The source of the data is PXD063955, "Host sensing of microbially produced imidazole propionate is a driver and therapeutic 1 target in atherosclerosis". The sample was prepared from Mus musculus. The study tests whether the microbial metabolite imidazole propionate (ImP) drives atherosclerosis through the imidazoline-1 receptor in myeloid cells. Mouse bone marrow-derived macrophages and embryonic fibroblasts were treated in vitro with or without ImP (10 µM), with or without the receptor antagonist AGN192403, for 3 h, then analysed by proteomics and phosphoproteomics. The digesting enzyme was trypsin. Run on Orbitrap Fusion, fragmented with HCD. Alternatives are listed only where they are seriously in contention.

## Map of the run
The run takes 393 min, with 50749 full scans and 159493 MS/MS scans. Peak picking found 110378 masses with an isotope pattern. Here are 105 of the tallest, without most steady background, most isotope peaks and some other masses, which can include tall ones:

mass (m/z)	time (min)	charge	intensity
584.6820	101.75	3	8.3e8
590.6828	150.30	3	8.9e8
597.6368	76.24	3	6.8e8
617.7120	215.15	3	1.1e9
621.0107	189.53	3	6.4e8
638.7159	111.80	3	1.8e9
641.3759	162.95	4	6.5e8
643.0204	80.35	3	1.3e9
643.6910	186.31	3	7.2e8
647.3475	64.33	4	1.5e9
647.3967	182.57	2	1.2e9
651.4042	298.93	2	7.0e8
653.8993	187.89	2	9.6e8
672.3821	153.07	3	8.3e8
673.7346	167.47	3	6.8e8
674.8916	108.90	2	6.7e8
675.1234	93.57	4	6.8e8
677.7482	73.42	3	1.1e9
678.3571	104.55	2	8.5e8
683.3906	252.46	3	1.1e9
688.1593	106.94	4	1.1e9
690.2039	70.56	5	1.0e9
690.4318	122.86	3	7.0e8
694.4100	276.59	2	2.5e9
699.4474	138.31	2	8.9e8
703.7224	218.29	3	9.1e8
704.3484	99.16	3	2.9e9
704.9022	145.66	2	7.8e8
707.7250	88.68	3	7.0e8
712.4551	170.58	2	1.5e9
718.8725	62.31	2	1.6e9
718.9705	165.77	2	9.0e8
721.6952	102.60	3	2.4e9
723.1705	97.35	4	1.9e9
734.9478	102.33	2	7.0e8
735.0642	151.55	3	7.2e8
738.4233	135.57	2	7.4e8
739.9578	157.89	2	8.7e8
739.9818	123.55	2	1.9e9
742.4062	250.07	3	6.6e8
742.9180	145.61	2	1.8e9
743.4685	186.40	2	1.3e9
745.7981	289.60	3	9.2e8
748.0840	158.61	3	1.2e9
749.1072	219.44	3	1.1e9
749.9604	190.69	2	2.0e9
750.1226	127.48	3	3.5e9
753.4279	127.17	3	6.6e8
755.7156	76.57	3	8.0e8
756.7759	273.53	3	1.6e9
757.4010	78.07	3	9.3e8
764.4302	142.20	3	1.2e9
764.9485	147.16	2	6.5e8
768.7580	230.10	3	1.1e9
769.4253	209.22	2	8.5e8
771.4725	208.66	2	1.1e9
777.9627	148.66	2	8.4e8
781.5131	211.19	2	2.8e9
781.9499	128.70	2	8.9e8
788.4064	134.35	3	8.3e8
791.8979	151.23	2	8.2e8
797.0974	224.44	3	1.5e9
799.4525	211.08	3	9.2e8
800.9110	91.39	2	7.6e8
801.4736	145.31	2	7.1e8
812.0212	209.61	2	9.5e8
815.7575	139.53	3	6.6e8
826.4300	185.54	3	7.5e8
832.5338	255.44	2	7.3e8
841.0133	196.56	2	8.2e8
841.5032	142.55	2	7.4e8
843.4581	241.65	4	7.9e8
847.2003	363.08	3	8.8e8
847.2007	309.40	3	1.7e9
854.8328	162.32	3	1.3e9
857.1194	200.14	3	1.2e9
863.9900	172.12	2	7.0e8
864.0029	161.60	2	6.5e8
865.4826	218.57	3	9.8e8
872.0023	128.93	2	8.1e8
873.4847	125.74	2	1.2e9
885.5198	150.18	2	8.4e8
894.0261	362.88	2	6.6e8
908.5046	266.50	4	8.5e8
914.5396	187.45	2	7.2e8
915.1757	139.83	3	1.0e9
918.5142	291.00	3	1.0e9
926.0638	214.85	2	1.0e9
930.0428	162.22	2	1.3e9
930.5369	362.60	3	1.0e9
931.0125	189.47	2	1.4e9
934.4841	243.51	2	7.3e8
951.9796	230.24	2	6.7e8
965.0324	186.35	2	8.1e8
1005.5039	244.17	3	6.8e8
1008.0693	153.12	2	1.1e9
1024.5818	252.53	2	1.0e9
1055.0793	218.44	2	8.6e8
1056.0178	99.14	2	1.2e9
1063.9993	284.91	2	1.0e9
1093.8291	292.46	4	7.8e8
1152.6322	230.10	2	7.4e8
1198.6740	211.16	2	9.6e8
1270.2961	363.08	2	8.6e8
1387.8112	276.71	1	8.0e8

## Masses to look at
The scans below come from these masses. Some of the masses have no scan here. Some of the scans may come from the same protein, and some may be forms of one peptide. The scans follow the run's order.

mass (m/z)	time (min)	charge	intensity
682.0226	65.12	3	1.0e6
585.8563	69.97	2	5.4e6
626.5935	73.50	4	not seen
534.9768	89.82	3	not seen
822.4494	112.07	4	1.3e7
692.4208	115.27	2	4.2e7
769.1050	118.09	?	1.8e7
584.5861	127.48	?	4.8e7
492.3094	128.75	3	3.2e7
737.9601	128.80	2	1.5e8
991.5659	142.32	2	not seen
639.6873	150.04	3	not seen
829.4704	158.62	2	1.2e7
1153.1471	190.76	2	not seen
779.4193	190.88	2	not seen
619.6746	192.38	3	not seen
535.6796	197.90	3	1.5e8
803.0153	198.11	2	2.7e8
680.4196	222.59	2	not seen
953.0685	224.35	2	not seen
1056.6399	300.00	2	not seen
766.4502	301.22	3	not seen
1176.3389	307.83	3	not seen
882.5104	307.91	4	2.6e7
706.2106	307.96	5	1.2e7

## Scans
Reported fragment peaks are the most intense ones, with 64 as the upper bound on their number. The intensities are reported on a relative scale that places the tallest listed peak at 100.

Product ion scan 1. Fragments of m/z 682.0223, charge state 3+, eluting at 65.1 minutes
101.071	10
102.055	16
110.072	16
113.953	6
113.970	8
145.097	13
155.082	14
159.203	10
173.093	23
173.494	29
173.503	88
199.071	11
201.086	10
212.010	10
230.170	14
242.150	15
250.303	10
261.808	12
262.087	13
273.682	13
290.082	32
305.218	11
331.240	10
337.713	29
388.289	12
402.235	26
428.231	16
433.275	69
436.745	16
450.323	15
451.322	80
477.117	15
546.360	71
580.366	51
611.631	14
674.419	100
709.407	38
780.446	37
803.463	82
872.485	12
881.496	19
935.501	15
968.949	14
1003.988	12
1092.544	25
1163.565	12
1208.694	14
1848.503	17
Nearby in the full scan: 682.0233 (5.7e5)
Fragment matches:
| m/z | ion |
|---|---|
| 451.322 | y1 |
| 580.366 | y2 |
| 709.407 | y3 |
| 780.446 | y4 |
| 881.496 | y5 |
| 433.275 | b1 |
| 546.360 | b2 |
| 674.419 | b3 |
| 803.463 | b4 |
| 1092.544 | b6 |
| 1163.565 | b7 |
| 935.501 | y6-NH3 |
| 145.097 | internal-AT-CO |
| 155.082 | internal-AT-H2O |
| 173.093 | internal-AT |
| 201.086 | internal-EA |
| 242.150 | internal-LQ |
| 262.087 | internal-EC[+57.0215]-CO |
| 290.082 | internal-EC[+57.0215] |
| 101.071 | Q immonium |
| 102.055 | E immonium |
| 305.218 | cleaved tag |
Peptide call: [+304.2071]-QLQEC[+57.0215]EATAEEK[+304.2071] 99%

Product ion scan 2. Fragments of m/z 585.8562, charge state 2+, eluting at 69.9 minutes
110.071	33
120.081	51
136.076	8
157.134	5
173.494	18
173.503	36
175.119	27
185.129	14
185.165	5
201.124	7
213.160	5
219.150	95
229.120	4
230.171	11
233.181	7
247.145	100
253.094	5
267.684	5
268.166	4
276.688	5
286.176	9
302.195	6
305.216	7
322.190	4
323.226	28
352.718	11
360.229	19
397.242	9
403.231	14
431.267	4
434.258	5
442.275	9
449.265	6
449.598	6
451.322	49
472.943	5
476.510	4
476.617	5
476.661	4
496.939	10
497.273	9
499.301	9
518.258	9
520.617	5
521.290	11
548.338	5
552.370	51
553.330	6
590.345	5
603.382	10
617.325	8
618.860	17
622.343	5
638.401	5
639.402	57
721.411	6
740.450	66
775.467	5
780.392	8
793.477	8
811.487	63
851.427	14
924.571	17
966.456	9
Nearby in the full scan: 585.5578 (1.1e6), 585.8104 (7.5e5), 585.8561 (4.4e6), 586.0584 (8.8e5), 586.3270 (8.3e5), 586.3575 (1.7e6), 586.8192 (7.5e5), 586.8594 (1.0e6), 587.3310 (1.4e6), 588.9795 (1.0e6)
Fragment matches:
| m/z | ion |
|---|---|
| 451.322 | y1 |
| 552.370 | y2 |
| 639.402 | y3 |
| 740.450 | y4 |
| 811.487 | y5 |
| 924.571 | y6 |
| 247.145 | b2 |
| 360.229 | b3 |
| 431.267 | b4 |
| 793.477 | y5-H2O |
| 397.242 | y5-H2O++ |
| 219.150 | a2 |
| 157.134 | internal-IA-CO |
| 185.129 | internal-IA |
| 185.165 | internal-VI-CO |
| 213.160 | internal-VI |
| 268.166 | internal-IAT-H2O |
| 286.176 | internal-IAT |
| 120.081 | F immonium |
| 305.216 | cleaved tag |
Peptide call: FVIATSTK[+304.2071] 99%

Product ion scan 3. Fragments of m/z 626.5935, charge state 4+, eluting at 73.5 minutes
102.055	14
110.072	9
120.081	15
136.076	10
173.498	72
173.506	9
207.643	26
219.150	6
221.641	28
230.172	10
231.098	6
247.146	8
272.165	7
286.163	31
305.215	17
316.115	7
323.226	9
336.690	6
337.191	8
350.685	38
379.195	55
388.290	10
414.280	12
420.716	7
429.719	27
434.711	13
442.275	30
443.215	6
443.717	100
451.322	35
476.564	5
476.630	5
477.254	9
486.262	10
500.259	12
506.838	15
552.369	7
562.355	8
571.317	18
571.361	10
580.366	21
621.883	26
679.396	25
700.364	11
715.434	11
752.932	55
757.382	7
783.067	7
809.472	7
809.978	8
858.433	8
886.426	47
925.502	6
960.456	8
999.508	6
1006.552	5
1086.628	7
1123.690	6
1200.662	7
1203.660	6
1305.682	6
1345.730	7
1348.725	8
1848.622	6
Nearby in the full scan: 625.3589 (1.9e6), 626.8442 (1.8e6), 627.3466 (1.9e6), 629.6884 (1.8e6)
Fragment matches:
| m/z | ion |
|---|---|
| 451.322 | y1 |
| 580.366 | y2 |
| 506.838 | y3++ |
| 571.361 | y4++ |
| 621.883 | y5++ |
| 679.396 | y6++ |
| 752.932 | y7++ |
| 809.472 | y8++ |
| 442.275 | b1 |
| 221.641 | b1++ |
| 571.317 | b2 |
| 286.163 | b2++ |
| 700.364 | b3 |
| 350.685 | b3++ |
| 757.382 | b4 |
| 379.195 | b4++ |
| 886.426 | b5 |
| 443.717 | b5++ |
| 999.508 | b6 |
| 500.259 | b6++ |
| 562.355 | y2-H2O |
| 434.711 | b5-H2O++ |
| 414.280 | a1 |
| 858.433 | a5 |
| 231.098 | internal-TE |
| 316.115 | internal-Q[+0.9840]EG |
| 102.055 | E immonium |
| 110.072 | H immonium |
| 120.081 | F immonium |
| 305.215 | cleaved tag |
| 809.978 | y8++ isotope |
Peptide call: [+304.2071]-HQ[+0.9840]EGEIFDTEK[+304.2071]EK[+304.2071] 99%

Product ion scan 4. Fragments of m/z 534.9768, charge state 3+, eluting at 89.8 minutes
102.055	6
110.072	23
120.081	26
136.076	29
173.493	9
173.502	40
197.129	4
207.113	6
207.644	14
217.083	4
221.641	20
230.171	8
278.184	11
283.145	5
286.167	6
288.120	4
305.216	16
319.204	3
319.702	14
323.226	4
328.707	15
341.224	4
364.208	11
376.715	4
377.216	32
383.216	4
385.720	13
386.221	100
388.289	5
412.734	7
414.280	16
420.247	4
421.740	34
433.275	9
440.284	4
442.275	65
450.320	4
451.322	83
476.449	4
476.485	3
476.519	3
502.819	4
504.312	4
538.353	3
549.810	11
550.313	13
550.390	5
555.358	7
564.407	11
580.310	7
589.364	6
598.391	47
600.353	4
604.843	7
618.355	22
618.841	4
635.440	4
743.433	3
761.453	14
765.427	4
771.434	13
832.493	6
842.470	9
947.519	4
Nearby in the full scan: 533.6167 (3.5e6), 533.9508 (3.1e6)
Fragment matches:
| m/z | ion |
|---|---|
| 451.322 | y1 |
| 598.391 | y2 |
| 761.453 | y3 |
| 832.493 | y4 |
| 947.519 | y5 |
| 442.275 | b1 |
| 221.641 | b1++ |
| 555.358 | b2 |
| 278.184 | b2++ |
| 328.707 | b3++ |
| 771.434 | b4 |
| 386.221 | b4++ |
| 842.470 | b5 |
| 421.740 | b5++ |
| 319.702 | b3-H2O++ |
| 377.216 | b4-H2O++ |
| 412.734 | b5-H2O++ |
| 414.280 | a1 |
| 217.083 | internal-TD |
| 288.120 | internal-TDA |
| 110.072 | H immonium |
| 120.081 | F immonium |
| 136.076 | Y immonium |
| 305.216 | cleaved tag |
Peptide call: [+304.2071]-HLTDAYFK[+304.2071] 99%

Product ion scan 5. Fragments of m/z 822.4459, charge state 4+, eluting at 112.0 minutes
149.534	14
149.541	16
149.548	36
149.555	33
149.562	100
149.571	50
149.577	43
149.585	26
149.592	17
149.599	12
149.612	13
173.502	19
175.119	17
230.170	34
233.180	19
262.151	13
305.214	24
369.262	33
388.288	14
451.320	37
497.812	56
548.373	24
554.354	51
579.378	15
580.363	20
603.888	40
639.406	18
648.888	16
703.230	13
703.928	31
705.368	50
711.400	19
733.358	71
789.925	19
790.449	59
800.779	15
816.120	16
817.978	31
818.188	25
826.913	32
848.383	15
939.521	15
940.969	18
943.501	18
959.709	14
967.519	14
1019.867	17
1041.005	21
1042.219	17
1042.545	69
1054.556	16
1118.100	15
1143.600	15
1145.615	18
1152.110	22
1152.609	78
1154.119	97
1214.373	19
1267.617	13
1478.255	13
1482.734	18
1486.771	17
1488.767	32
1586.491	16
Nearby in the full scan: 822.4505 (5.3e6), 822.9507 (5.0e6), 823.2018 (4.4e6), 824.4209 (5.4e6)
Fragment matches:
| m/z | ion |
|---|---|
| 175.119 | y1 |
| 262.151 | y2 |
| 733.358 | y6 |
| 848.383 | y7 |
| 705.368 | y9++ |
| 826.913 | y11++ |
| 940.969 | y13++ |
| 1041.005 | y15++ |
| 369.262 | b1++ |
| 497.812 | b3++ |
| 554.354 | b4++ |
| 603.888 | b5++ |
| 639.406 | b6++ |
| 703.928 | b7++ |
| 817.978 | b9++ |
| 939.521 | b11++ |
| 818.188 | prec-NH3++++ |
| 305.214 | cleaved tag |
Peptide call: [+304.2071]-K[+304.2071]QELVAELDQDEK[+304.2071]DQQNTSR 99%

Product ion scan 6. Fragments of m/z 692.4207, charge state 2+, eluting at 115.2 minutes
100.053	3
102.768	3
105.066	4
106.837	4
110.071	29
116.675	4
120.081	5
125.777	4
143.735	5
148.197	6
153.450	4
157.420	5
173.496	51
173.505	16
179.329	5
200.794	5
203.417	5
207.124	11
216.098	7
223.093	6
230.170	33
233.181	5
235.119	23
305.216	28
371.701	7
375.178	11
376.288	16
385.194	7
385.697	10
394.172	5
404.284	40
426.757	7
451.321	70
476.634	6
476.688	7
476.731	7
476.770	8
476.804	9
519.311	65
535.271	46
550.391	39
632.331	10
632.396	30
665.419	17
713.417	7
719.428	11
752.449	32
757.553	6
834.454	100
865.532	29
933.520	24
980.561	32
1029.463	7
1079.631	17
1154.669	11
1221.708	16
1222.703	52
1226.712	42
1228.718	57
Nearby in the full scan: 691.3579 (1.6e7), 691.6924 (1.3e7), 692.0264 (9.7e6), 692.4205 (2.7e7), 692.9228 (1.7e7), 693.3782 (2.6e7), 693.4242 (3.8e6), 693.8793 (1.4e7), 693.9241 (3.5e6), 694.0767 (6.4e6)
Fragment matches:
| m/z | ion |
|---|---|
| 451.321 | y1 |
| 550.391 | y2 |
| 665.419 | y3 |
| 752.449 | y4 |
| 865.532 | y5 |
| 980.561 | y6 |
| 404.284 | b1 |
| 519.311 | b2 |
| 632.396 | b3 |
| 719.428 | b4 |
| 834.454 | b5 |
| 933.520 | b6 |
| 376.288 | a1 |
| 305.216 | cleaved tag |
Peptide call: [+304.2071]-VDISDVK[+304.2071] 99%

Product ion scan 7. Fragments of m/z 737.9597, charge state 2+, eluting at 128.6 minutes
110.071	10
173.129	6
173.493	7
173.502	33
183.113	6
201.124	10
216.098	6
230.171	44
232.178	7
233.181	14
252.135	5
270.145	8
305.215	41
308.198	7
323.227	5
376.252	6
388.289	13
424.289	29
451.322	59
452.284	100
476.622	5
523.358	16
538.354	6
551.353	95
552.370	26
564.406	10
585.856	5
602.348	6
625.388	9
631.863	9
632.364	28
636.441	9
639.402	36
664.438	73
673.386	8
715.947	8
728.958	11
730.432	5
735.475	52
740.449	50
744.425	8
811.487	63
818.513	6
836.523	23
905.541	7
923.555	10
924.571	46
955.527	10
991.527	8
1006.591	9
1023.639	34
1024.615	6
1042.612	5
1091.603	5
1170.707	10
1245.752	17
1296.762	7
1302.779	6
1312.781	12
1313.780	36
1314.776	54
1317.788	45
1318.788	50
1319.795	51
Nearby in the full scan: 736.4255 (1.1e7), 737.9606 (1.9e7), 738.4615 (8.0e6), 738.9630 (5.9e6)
Compared with scan 2, the neutral mass is about 304.21 Da heavier. Shared peaks include that scan's y1, y2, y3, y4, y5 and y6. Moved by the same mass: scan 2's b2 to 551.353, b3 to 664.438, b4 to 735.475.
Fragment matches:
| m/z | ion |
|---|---|
| 451.322 | y1 |
| 552.370 | y2 |
| 639.402 | y3 |
| 740.449 | y4 |
| 811.487 | y5 |
| 924.571 | y6 |
| 1023.639 | y7 |
| 452.284 | b1 |
| 551.353 | b2 |
| 664.438 | b3 |
| 735.475 | b4 |
| 836.523 | b5 |
| 923.555 | b6 |
| 818.513 | b5-H2O |
| 905.541 | b6-H2O |
| 1006.591 | b7-H2O |
| 424.289 | a1 |
| 523.358 | a2 |
| 636.441 | a3 |
| 728.958 | prec-H2O++ |
| 305.215 | cleaved tag |
Peptide call: [+304.2071]-FVIATSTK[+304.2071] 99%

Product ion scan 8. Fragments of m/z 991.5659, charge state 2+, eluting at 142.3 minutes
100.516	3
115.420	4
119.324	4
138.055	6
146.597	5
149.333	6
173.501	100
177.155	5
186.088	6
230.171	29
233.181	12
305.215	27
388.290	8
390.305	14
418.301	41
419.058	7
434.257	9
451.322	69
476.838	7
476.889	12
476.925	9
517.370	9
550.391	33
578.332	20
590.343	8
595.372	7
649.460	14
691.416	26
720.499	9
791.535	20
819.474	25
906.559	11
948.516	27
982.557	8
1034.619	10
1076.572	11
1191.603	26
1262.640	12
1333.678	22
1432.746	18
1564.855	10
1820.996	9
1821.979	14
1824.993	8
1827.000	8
Fragment matches:
| m/z | ion |
|---|---|
| 451.322 | y1 |
| 550.391 | y2 |
| 649.460 | y3 |
| 720.499 | y4 |
| 791.535 | y5 |
| 906.559 | y6 |
| 1034.619 | y7 |
| 418.301 | b1 |
| 578.332 | b2 |
| 691.416 | b3 |
| 819.474 | b4 |
| 948.516 | b5 |
| 1076.572 | b6 |
| 1191.603 | b7 |
| 1262.640 | b8 |
| 1333.678 | b9 |
| 1432.746 | b10 |
| 390.305 | a1 |
| 982.557 | prec-H2O++ |
| 305.215 | cleaved tag |
Peptide call: [+304.2071]-LC[+57.0215]LQEQDAAVVK[+304.2071] 99%

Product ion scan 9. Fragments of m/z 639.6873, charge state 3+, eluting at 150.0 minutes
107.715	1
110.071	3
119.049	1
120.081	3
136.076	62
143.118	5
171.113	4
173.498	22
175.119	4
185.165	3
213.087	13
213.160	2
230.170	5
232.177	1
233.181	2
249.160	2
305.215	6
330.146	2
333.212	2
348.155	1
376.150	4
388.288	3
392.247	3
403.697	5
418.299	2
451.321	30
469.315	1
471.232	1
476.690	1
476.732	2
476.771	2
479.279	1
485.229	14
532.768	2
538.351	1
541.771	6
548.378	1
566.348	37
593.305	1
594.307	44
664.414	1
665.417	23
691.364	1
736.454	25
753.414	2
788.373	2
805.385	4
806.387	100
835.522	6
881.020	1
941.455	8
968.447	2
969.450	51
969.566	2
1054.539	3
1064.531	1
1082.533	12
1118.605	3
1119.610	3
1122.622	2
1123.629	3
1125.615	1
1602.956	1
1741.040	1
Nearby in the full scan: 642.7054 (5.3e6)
Fragment matches:
| m/z | ion |
|---|---|
| 451.321 | y1 |
| 566.348 | y2 |
| 665.417 | y3 |
| 333.212 | y3++ |
| 736.454 | y4 |
| 835.522 | y5 |
| 392.247 | b1 |
| 479.279 | b2 |
| 594.307 | b3 |
| 691.364 | b4 |
| 806.387 | b5 |
| 969.450 | b6 |
| 1082.533 | b7 |
| 788.373 | b5-H2O |
| 1064.531 | b7-H2O |
| 941.455 | a6 |
| 1054.539 | a7 |
| 143.118 | internal-VA-CO |
| 171.113 | internal-VA |
| 185.165 | internal-LV-CO |
| 213.087 | internal-DP |
| 213.160 | internal-LV |
| 376.150 | internal-PDY |
| 136.076 | Y immonium |
| 305.215 | cleaved tag |
Peptide call: [+304.2071]-SSDPDYLVAVDK[+304.2071] 99%

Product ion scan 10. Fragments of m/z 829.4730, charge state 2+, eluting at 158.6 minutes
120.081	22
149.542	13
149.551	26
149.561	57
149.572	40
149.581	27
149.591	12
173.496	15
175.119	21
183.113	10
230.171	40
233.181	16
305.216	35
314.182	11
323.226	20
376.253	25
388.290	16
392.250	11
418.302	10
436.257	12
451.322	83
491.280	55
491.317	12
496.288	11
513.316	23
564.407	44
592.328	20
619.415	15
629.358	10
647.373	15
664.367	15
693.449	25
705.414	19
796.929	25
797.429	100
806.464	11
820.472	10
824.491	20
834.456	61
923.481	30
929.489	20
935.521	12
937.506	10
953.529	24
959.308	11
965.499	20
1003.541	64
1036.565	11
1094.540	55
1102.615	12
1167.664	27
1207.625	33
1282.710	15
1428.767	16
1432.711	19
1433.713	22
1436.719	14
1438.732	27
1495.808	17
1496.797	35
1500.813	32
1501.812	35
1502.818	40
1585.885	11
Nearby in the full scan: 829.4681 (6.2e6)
Fragment matches:
| m/z | ion |
|---|---|
| 451.322 | y1 |
| 564.407 | y2 |
| 693.449 | y3 |
| 824.491 | y4 |
| 953.529 | y5 |
| 1167.664 | y7 |
| 376.253 | b1 |
| 491.280 | b2 |
| 592.328 | b3 |
| 705.414 | b4 |
| 834.456 | b5 |
| 965.499 | b6 |
| 1094.540 | b7 |
| 1207.625 | b8 |
| 935.521 | y5-H2O |
| 806.464 | a5 |
| 937.506 | a6 |
| 820.472 | prec-H2O++ |
| 305.216 | cleaved tag |
Peptide call: [+304.2071]-ADTLEMELK[+304.2071] 99%

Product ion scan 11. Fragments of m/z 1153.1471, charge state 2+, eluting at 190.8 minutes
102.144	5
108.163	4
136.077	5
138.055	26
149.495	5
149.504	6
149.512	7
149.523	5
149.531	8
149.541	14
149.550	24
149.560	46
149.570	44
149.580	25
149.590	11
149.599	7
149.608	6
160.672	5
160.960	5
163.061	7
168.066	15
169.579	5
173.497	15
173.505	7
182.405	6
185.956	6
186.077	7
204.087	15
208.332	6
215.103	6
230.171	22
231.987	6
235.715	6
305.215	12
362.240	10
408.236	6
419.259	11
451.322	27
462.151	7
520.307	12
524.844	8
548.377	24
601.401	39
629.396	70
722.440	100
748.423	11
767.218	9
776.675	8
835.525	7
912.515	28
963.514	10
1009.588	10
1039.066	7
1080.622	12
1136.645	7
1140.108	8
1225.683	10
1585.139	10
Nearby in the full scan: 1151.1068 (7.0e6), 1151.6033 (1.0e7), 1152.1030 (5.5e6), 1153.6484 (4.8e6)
Fragment matches:
| m/z | ion |
|---|---|
| 451.322 | y1 |
| 722.440 | y4 |
| 835.525 | y5 |
| 1009.588 | y7 |
| 1080.622 | y8 |
| 362.240 | b1 |
| 419.259 | b2 |
| 629.396 | b4 |
| 912.515 | b7 |
| 1225.683 | b10 |
| 601.401 | a4 |
| 305.215 | cleaved tag |
Peptide call: [+304.2071]-GGPIPADLEAASSLPSSK[+304.2071] 99%

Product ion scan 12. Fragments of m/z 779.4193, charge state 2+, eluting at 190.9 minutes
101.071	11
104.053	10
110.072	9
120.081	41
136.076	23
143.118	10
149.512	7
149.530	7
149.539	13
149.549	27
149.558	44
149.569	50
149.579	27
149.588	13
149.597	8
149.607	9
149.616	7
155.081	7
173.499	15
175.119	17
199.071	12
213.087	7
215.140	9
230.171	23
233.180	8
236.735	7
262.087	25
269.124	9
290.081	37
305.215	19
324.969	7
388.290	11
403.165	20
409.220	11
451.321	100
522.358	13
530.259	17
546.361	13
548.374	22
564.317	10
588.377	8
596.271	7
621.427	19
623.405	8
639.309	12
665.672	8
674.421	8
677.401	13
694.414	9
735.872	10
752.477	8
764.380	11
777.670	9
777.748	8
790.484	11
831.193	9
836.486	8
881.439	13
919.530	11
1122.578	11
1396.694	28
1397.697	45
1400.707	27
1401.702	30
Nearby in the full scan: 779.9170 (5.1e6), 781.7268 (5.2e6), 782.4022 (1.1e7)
Fragment matches:
| m/z | ion |
|---|---|
| 175.119 | y1 |
| 409.220 | y3 |
| 639.309 | y5 |
| 881.439 | y7 |
| 1122.578 | y9 |
| 564.317 | b2 |
| 677.401 | b3 |
| 790.484 | b4 |
| 919.530 | b5 |
| 101.071 | Q immonium |
| 104.053 | M immonium |
| 120.081 | F immonium |
| 305.215 | cleaved tag |
Peptide call: [+304.2071]-MQLLETEFSR 99%

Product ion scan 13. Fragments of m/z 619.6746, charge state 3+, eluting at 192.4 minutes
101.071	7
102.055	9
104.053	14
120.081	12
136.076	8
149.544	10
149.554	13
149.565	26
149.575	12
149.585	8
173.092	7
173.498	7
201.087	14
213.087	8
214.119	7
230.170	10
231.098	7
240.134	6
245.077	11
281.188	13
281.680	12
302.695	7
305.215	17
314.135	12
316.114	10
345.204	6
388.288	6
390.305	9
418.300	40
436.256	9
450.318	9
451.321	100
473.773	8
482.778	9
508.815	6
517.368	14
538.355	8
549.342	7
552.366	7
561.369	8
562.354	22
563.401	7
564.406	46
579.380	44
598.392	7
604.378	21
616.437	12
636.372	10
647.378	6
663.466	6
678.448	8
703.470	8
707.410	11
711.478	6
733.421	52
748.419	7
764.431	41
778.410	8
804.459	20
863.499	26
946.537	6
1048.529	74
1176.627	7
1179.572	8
Fragment matches:
| m/z | ion |
|---|---|
| 451.321 | y1 |
| 579.380 | y2 |
| 678.448 | y3 |
| 418.300 | b1 |
| 604.378 | b2 |
| 733.421 | b3 |
| 804.459 | b4 |
| 1048.529 | b6 |
| 1179.572 | b7 |
| 561.369 | y2-H2O |
| 562.354 | y2-NH3 |
| 281.680 | y2-NH3++ |
| 390.305 | a1 |
| 173.092 | internal-EA-CO |
| 201.087 | internal-EA |
| 245.077 | internal-ED |
| 316.114 | internal-AED |
| 101.071 | Q immonium |
| 102.055 | E immonium |
| 104.053 | M immonium |
| 305.215 | cleaved tag |
Peptide call: [+304.2071]-LWEAEDMVQK[+304.2071] 99%
Likely interfering peptide: [+304.2071]-MLSAGVTETVLK[+304.2071], 3+, precursor 619.70. Ions: b2 549.342, y2 564.406, b3 636.372, b4 707.410, b5 764.431, b6 863.499

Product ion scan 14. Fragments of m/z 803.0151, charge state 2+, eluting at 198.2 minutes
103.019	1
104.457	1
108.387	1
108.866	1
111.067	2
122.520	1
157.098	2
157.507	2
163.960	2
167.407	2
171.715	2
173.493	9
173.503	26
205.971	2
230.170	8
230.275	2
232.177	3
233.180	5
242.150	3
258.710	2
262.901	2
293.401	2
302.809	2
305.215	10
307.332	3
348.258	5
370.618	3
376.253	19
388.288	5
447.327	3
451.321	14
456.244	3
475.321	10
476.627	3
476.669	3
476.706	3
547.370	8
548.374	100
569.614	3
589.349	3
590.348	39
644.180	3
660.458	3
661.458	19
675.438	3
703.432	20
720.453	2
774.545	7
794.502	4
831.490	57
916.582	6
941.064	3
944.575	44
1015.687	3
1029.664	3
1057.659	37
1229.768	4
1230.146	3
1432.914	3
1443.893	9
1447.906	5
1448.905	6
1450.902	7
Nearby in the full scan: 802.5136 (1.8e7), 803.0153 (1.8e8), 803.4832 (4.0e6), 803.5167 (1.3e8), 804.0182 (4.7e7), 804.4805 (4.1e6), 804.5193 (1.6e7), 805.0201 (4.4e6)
Fragment matches:
| m/z | ion |
|---|---|
| 451.321 | y1 |
| 548.374 | y2 |
| 661.458 | y3 |
| 774.545 | y4 |
| 1015.687 | y6 |
| 376.253 | b1 |
| 475.321 | b2 |
| 590.348 | b3 |
| 703.432 | b4 |
| 831.490 | b5 |
| 944.575 | b6 |
| 1057.659 | b7 |
| 348.258 | a1 |
| 447.327 | a2 |
| 675.438 | a4 |
| 916.582 | a6 |
| 1029.664 | a7 |
| 794.502 | prec-NH3++ |
| 242.150 | internal-LQ |
| 456.244 | internal-VDLQ |
| 305.215 | cleaved tag |
Peptide call: [+304.2071]-AVDLQILPK[+304.2071] 99%

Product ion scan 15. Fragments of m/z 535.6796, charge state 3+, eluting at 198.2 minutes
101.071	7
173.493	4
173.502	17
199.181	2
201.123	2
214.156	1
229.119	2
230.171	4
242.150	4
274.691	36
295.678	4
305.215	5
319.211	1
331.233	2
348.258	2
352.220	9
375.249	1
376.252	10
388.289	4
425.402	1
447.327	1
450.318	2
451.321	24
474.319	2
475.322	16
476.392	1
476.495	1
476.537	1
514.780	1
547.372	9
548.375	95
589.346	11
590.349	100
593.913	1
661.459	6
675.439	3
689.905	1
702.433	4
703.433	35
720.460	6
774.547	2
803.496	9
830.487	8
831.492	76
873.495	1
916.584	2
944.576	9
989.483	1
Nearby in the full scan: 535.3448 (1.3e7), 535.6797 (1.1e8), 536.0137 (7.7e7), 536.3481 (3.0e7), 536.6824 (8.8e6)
The same neutral mass as scan 14, at another charge and at about the same time. Shared peaks include scan 14's b3, b4, b5, b6, y1, y2, y3 and y4.
Fragment matches:
| m/z | ion |
|---|---|
| 451.321 | y1 |
| 548.375 | y2 |
| 274.691 | y2++ |
| 661.459 | y3 |
| 331.233 | y3++ |
| 774.547 | y4 |
| 376.252 | b1 |
| 475.322 | b2 |
| 590.349 | b3 |
| 703.433 | b4 |
| 831.492 | b5 |
| 944.576 | b6 |
| 348.258 | a1 |
| 447.327 | a2 |
| 675.439 | a4 |
| 803.496 | a5 |
| 916.584 | a6 |
| 201.123 | internal-DL-CO |
| 214.156 | internal-LQ-CO |
| 229.119 | internal-DL |
| 242.150 | internal-LQ |
| 101.071 | Q immonium |
| 305.215 | cleaved tag |
Peptide call: [+304.2071]-AVDLQILPK[+304.2071] 99%

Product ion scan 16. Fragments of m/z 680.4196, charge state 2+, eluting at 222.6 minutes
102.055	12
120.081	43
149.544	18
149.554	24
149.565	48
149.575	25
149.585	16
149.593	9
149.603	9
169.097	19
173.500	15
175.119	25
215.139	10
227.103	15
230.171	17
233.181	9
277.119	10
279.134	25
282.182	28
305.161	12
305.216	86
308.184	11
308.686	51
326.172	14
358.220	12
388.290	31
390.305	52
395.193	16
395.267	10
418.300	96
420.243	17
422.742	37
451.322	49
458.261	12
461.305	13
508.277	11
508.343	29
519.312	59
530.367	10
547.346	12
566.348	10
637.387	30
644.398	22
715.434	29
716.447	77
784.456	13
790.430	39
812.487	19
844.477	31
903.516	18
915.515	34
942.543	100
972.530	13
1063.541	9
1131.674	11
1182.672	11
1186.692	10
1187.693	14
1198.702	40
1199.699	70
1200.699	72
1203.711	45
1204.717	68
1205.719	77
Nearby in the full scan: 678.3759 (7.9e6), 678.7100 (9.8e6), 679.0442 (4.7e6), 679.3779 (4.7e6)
Fragment matches:
| m/z | ion |
|---|---|
| 175.119 | y1 |
| 716.447 | y6 |
| 942.543 | y8 |
| 418.300 | b1 |
| 644.398 | b3 |
| 812.487 | b5 |
| 305.161 | y2-NH3 |
| 390.305 | a1 |
| 282.182 | internal-PAL |
| 395.193 | internal-PEPA |
| 395.267 | internal-PALI |
| 508.277 | internal-PEPAL |
| 102.055 | E immonium |
| 120.081 | F immonium |
| 305.216 | cleaved tag |
Peptide call: [+304.2071]-IPEPALIFR 90%

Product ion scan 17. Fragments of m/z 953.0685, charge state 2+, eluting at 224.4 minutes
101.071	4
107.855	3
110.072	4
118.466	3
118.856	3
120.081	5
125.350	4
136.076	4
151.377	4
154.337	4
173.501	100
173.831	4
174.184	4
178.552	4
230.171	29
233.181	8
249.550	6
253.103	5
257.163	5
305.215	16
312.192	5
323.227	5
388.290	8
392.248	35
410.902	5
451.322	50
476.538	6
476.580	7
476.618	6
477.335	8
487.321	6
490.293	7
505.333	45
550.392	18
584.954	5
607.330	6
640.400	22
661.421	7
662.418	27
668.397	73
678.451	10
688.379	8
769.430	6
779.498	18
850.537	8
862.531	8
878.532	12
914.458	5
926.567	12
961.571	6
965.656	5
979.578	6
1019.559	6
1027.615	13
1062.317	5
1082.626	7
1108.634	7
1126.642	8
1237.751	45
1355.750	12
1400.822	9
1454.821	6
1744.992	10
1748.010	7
Fragment matches:
| m/z | ion |
|---|---|
| 451.322 | y1 |
| 550.392 | y2 |
| 678.451 | y3 |
| 779.498 | y4 |
| 926.567 | y5 |
| 1027.615 | y6 |
| 1237.751 | y8 |
| 1400.822 | y9 |
| 392.248 | b1 |
| 505.333 | b2 |
| 668.397 | b3 |
| 878.532 | b5 |
| 979.578 | b6 |
| 1126.642 | b7 |
| 1355.750 | b9 |
| 1454.821 | b10 |
| 661.421 | y3-NH3 |
| 487.321 | b2-H2O |
| 961.571 | b6-H2O |
| 1108.634 | b7-H2O |
| 477.335 | a2 |
| 640.400 | a3 |
| 850.537 | a5 |
| 312.192 | internal-PLT |
| 101.071 | Q immonium |
| 120.081 | F immonium |
| 136.076 | Y immonium |
| 305.215 | cleaved tag |
Peptide call: [+304.2071]-SLYPLTFTQVK[+304.2071] 99%

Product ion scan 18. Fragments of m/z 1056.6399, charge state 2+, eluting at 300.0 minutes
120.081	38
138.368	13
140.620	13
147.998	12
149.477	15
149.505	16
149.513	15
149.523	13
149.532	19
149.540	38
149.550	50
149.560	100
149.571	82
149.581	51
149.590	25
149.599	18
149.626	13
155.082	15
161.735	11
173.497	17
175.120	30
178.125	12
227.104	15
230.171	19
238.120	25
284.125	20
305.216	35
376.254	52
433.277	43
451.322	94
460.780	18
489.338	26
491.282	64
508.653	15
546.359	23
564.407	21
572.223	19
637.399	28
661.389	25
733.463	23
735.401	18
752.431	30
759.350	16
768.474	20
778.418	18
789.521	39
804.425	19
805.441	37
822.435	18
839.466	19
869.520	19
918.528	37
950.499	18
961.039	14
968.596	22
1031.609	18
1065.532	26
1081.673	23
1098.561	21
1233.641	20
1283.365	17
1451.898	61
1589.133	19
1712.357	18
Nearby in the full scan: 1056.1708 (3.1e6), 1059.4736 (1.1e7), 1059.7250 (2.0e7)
Fragment matches:
| m/z | ion |
|---|---|
| 175.120 | y1 |
| 768.474 | y7 |
| 869.520 | y8 |
| 968.596 | y9 |
| 1081.673 | y10 |
| 1451.898 | y14 |
| 433.277 | b1 |
| 546.359 | b2 |
| 661.389 | b3 |
| 805.441 | b5 |
| 918.528 | b6 |
| 1031.609 | b7 |
| 305.216 | cleaved tag |
Peptide call: [+304.2071]-QLDSGLLLVTGPLVINR 99%

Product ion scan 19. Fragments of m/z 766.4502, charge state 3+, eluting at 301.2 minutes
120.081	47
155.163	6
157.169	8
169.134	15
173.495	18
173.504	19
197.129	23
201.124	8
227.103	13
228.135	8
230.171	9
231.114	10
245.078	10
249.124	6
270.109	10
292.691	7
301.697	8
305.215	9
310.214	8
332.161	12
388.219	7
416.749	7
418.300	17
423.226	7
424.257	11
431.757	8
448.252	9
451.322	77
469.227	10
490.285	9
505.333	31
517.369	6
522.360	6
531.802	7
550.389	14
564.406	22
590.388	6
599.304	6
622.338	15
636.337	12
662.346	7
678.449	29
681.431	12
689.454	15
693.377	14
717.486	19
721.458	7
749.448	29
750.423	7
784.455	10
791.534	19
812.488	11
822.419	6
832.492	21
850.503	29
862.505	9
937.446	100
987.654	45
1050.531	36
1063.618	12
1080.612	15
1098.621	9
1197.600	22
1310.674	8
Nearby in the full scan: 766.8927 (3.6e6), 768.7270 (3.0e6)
Fragment matches:
| m/z | ion |
|---|---|
| 451.322 | y1 |
| 564.406 | y2 |
| 678.449 | y3 |
| 791.534 | y4 |
| 987.654 | y6 |
| 622.338 | b3 |
| 693.377 | b4 |
| 822.419 | b5 |
| 937.446 | b6 |
| 1050.531 | b7 |
| 1197.600 | b8 |
| 1310.674 | b9 |
| 169.134 | internal-PV-CO |
| 197.129 | internal-PV |
| 228.135 | internal-LN |
| 245.078 | internal-ED |
| 310.214 | internal-IPV |
| 424.257 | internal-PVLN |
| 120.081 | F immonium |
| 305.215 | cleaved tag |
Peptide call: [+304.2071]-TSEAEDIFIPVLNIK[+304.2071] 99%

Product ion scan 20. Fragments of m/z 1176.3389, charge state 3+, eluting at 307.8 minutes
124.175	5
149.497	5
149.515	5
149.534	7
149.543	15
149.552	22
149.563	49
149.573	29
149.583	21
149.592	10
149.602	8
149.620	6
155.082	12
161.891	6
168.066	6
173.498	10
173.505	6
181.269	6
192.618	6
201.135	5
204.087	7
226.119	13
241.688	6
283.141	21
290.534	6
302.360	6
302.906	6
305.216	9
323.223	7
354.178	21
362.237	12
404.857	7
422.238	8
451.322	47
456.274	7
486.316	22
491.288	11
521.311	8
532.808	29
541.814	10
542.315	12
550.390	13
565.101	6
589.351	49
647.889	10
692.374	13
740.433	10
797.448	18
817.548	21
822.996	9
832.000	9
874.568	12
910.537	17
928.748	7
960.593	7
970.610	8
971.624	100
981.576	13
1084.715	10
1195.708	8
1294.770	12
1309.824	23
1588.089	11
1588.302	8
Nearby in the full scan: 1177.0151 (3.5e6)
Fragment matches:
| m/z | ion |
|---|---|
| 451.322 | y1 |
| 550.390 | y2 |
| 817.548 | y5 |
| 874.568 | y6 |
| 971.624 | y7 |
| 486.316 | y7++ |
| 1084.715 | y8 |
| 1309.824 | y11 |
| 832.000 | y15++ |
| 362.237 | b1 |
| 740.433 | b5 |
| 797.448 | b6 |
| 910.537 | b7 |
| 981.576 | b8 |
| 1195.708 | b10 |
| 1294.770 | b11 |
| 226.119 | internal-GAP |
| 283.141 | internal-PGQ |
| 354.178 | internal-APGQ |
| 422.238 | internal-PGPGL |
| 521.311 | internal-PGPGLV |
| 305.216 | cleaved tag |
Peptide call: [+304.2071]-GPPPSGIATLVSGIAGGGAPGQAPGALPGPGLVK[+304.2071] 90%

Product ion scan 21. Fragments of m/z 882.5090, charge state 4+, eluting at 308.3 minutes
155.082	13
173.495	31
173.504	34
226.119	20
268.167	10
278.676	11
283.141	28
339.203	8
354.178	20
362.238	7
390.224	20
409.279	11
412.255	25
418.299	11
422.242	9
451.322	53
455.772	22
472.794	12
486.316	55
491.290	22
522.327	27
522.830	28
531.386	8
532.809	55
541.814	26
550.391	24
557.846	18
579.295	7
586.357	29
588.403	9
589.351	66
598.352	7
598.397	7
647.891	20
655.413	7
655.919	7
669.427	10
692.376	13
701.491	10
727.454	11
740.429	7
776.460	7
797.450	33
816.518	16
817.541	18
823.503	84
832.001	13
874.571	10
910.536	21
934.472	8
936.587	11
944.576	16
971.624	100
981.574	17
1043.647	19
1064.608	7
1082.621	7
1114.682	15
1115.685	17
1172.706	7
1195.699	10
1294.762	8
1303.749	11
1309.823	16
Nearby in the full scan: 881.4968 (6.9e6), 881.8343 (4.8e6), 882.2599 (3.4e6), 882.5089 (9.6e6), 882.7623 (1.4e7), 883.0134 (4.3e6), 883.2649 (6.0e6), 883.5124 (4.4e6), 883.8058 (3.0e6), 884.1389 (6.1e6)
The same neutral mass as scan 20, at another charge and at about the same time. Recurring here: scan 20's b11, y1, y2, y6, y7, y7++, y11 and y15++.
Fragment matches:
| m/z | ion |
|---|---|
| 451.322 | y1 |
| 550.391 | y2 |
| 409.279 | y5++ |
| 874.571 | y6 |
| 971.624 | y7 |
| 486.316 | y7++ |
| 1309.823 | y11 |
| 655.413 | y11++ |
| 832.001 | y15++ |
| 362.238 | b1 |
| 740.429 | b5 |
| 797.450 | b6 |
| 910.536 | b7 |
| 981.574 | b8 |
| 1082.621 | b9 |
| 1195.699 | b10 |
| 1294.762 | b11 |
| 1064.608 | b9-H2O |
| 226.119 | internal-GAP |
| 268.167 | internal-LPG |
| 283.141 | internal-PGQ |
| 339.203 | internal-PGAL |
| 354.178 | internal-APGQ |
| 422.242 | internal-PGPGL |
| 655.919 | y11++ isotope |
Peptide call: [+304.2071]-GPPPSGIATLVSGIAGGGAPGQAPGALPGPGLVK[+304.2071] 90%

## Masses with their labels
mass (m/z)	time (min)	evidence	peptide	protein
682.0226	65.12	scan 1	[+304.2071]-QLQEC[+57.0215]EATAEEK[+304.2071]	Mad1l1
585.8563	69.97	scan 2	FVIATSTK[+304.2071]	Rpl6
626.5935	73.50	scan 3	[+304.2071]-HQ[+0.9840]EGEIFDTEK[+304.2071]EK[+304.2071]	Rpl6
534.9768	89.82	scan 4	[+304.2071]-HLTDAYFK[+304.2071]	Rpl6
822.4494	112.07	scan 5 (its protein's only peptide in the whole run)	[+304.2071]-K[+304.2071]QELVAELDQDEK[+304.2071]DQQNTSR	Map3k7 (rests on one peptide)
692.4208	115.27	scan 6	[+304.2071]-VDISDVK[+304.2071]	Rpl6
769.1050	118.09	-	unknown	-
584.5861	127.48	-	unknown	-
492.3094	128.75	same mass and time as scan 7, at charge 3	[+304.2071]-FVIATSTK[+304.2071]	Rpl6
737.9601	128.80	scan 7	[+304.2071]-FVIATSTK[+304.2071]	Rpl6
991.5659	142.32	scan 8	[+304.2071]-LC[+57.0215]LQEQDAAVVK[+304.2071]	Mad1l1
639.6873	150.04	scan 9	[+304.2071]-SSDPDYLVAVDK[+304.2071]	Glb1
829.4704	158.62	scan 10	[+304.2071]-ADTLEMELK[+304.2071]	Mad1l1
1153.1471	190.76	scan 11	[+304.2071]-GGPIPADLEAASSLPSSK[+304.2071]	Mad1l1
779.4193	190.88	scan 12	[+304.2071]-MQLLETEFSR	Mad1l1
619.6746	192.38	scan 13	[+304.2071]-LWEAEDMVQK[+304.2071]	Mad1l1
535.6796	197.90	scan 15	[+304.2071]-AVDLQILPK[+304.2071]	Rpl6
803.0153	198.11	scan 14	[+304.2071]-AVDLQILPK[+304.2071]	Rpl6
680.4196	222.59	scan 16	[+304.2071]-IPEPALIFR	Prune1
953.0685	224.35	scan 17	[+304.2071]-SLYPLTFTQVK[+304.2071]	Glb1
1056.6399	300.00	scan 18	[+304.2071]-QLDSGLLLVTGPLVINR	Rpl6
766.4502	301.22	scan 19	[+304.2071]-TSEAEDIFIPVLNIK[+304.2071]	Prune1
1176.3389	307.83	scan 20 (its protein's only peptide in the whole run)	[+304.2071]-GPPPSGIATLVSGIAGGGAPGQAPGALPGPGLVK[+304.2071]	Dctn1 (rests on one peptide)
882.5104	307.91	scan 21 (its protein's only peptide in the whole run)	[+304.2071]-GPPPSGIATLVSGIAGGGAPGQAPGALPGPGLVK[+304.2071]	Dctn1 (rests on one peptide)
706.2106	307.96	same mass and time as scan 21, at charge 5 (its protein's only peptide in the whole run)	[+304.2071]-GPPPSGIATLVSGIAGGGAPGQAPGALPGPGLVK[+304.2071]	Dctn1 (rests on one peptide)

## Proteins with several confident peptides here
- Scans 1, 8, 10, 11, 12 and 13: 6 peptides of Mitotic spindle assembly checkpoint protein MAD1 (Mad1l1, Q9WTX8). These scans cover residues 112-123, 232-243, 435-444, 470-478, 581-598 and 674-683 of its 717 residues.
- Scans 2, 3, 4, 6, 7, 14, 15 and 18: 6 peptides of Large ribosomal subunit protein eL6 (Rpl6, P47911). These scans cover residues 175-191, 201-215, 219-226, 235-247 and 260-268 of its 296 residues.
- Scans 9 and 17: 2 peptides of Beta-galactosidase (Glb1, P23780). These scans cover residues 150-161 and 401-411 of its 647 residues.
- Scans 16 and 19: 2 peptides of Exopolyphosphatase PRUNE1 (Prune1, Q8BIW1). These scans cover residues 45-59 and 78-86 of its 454 residues.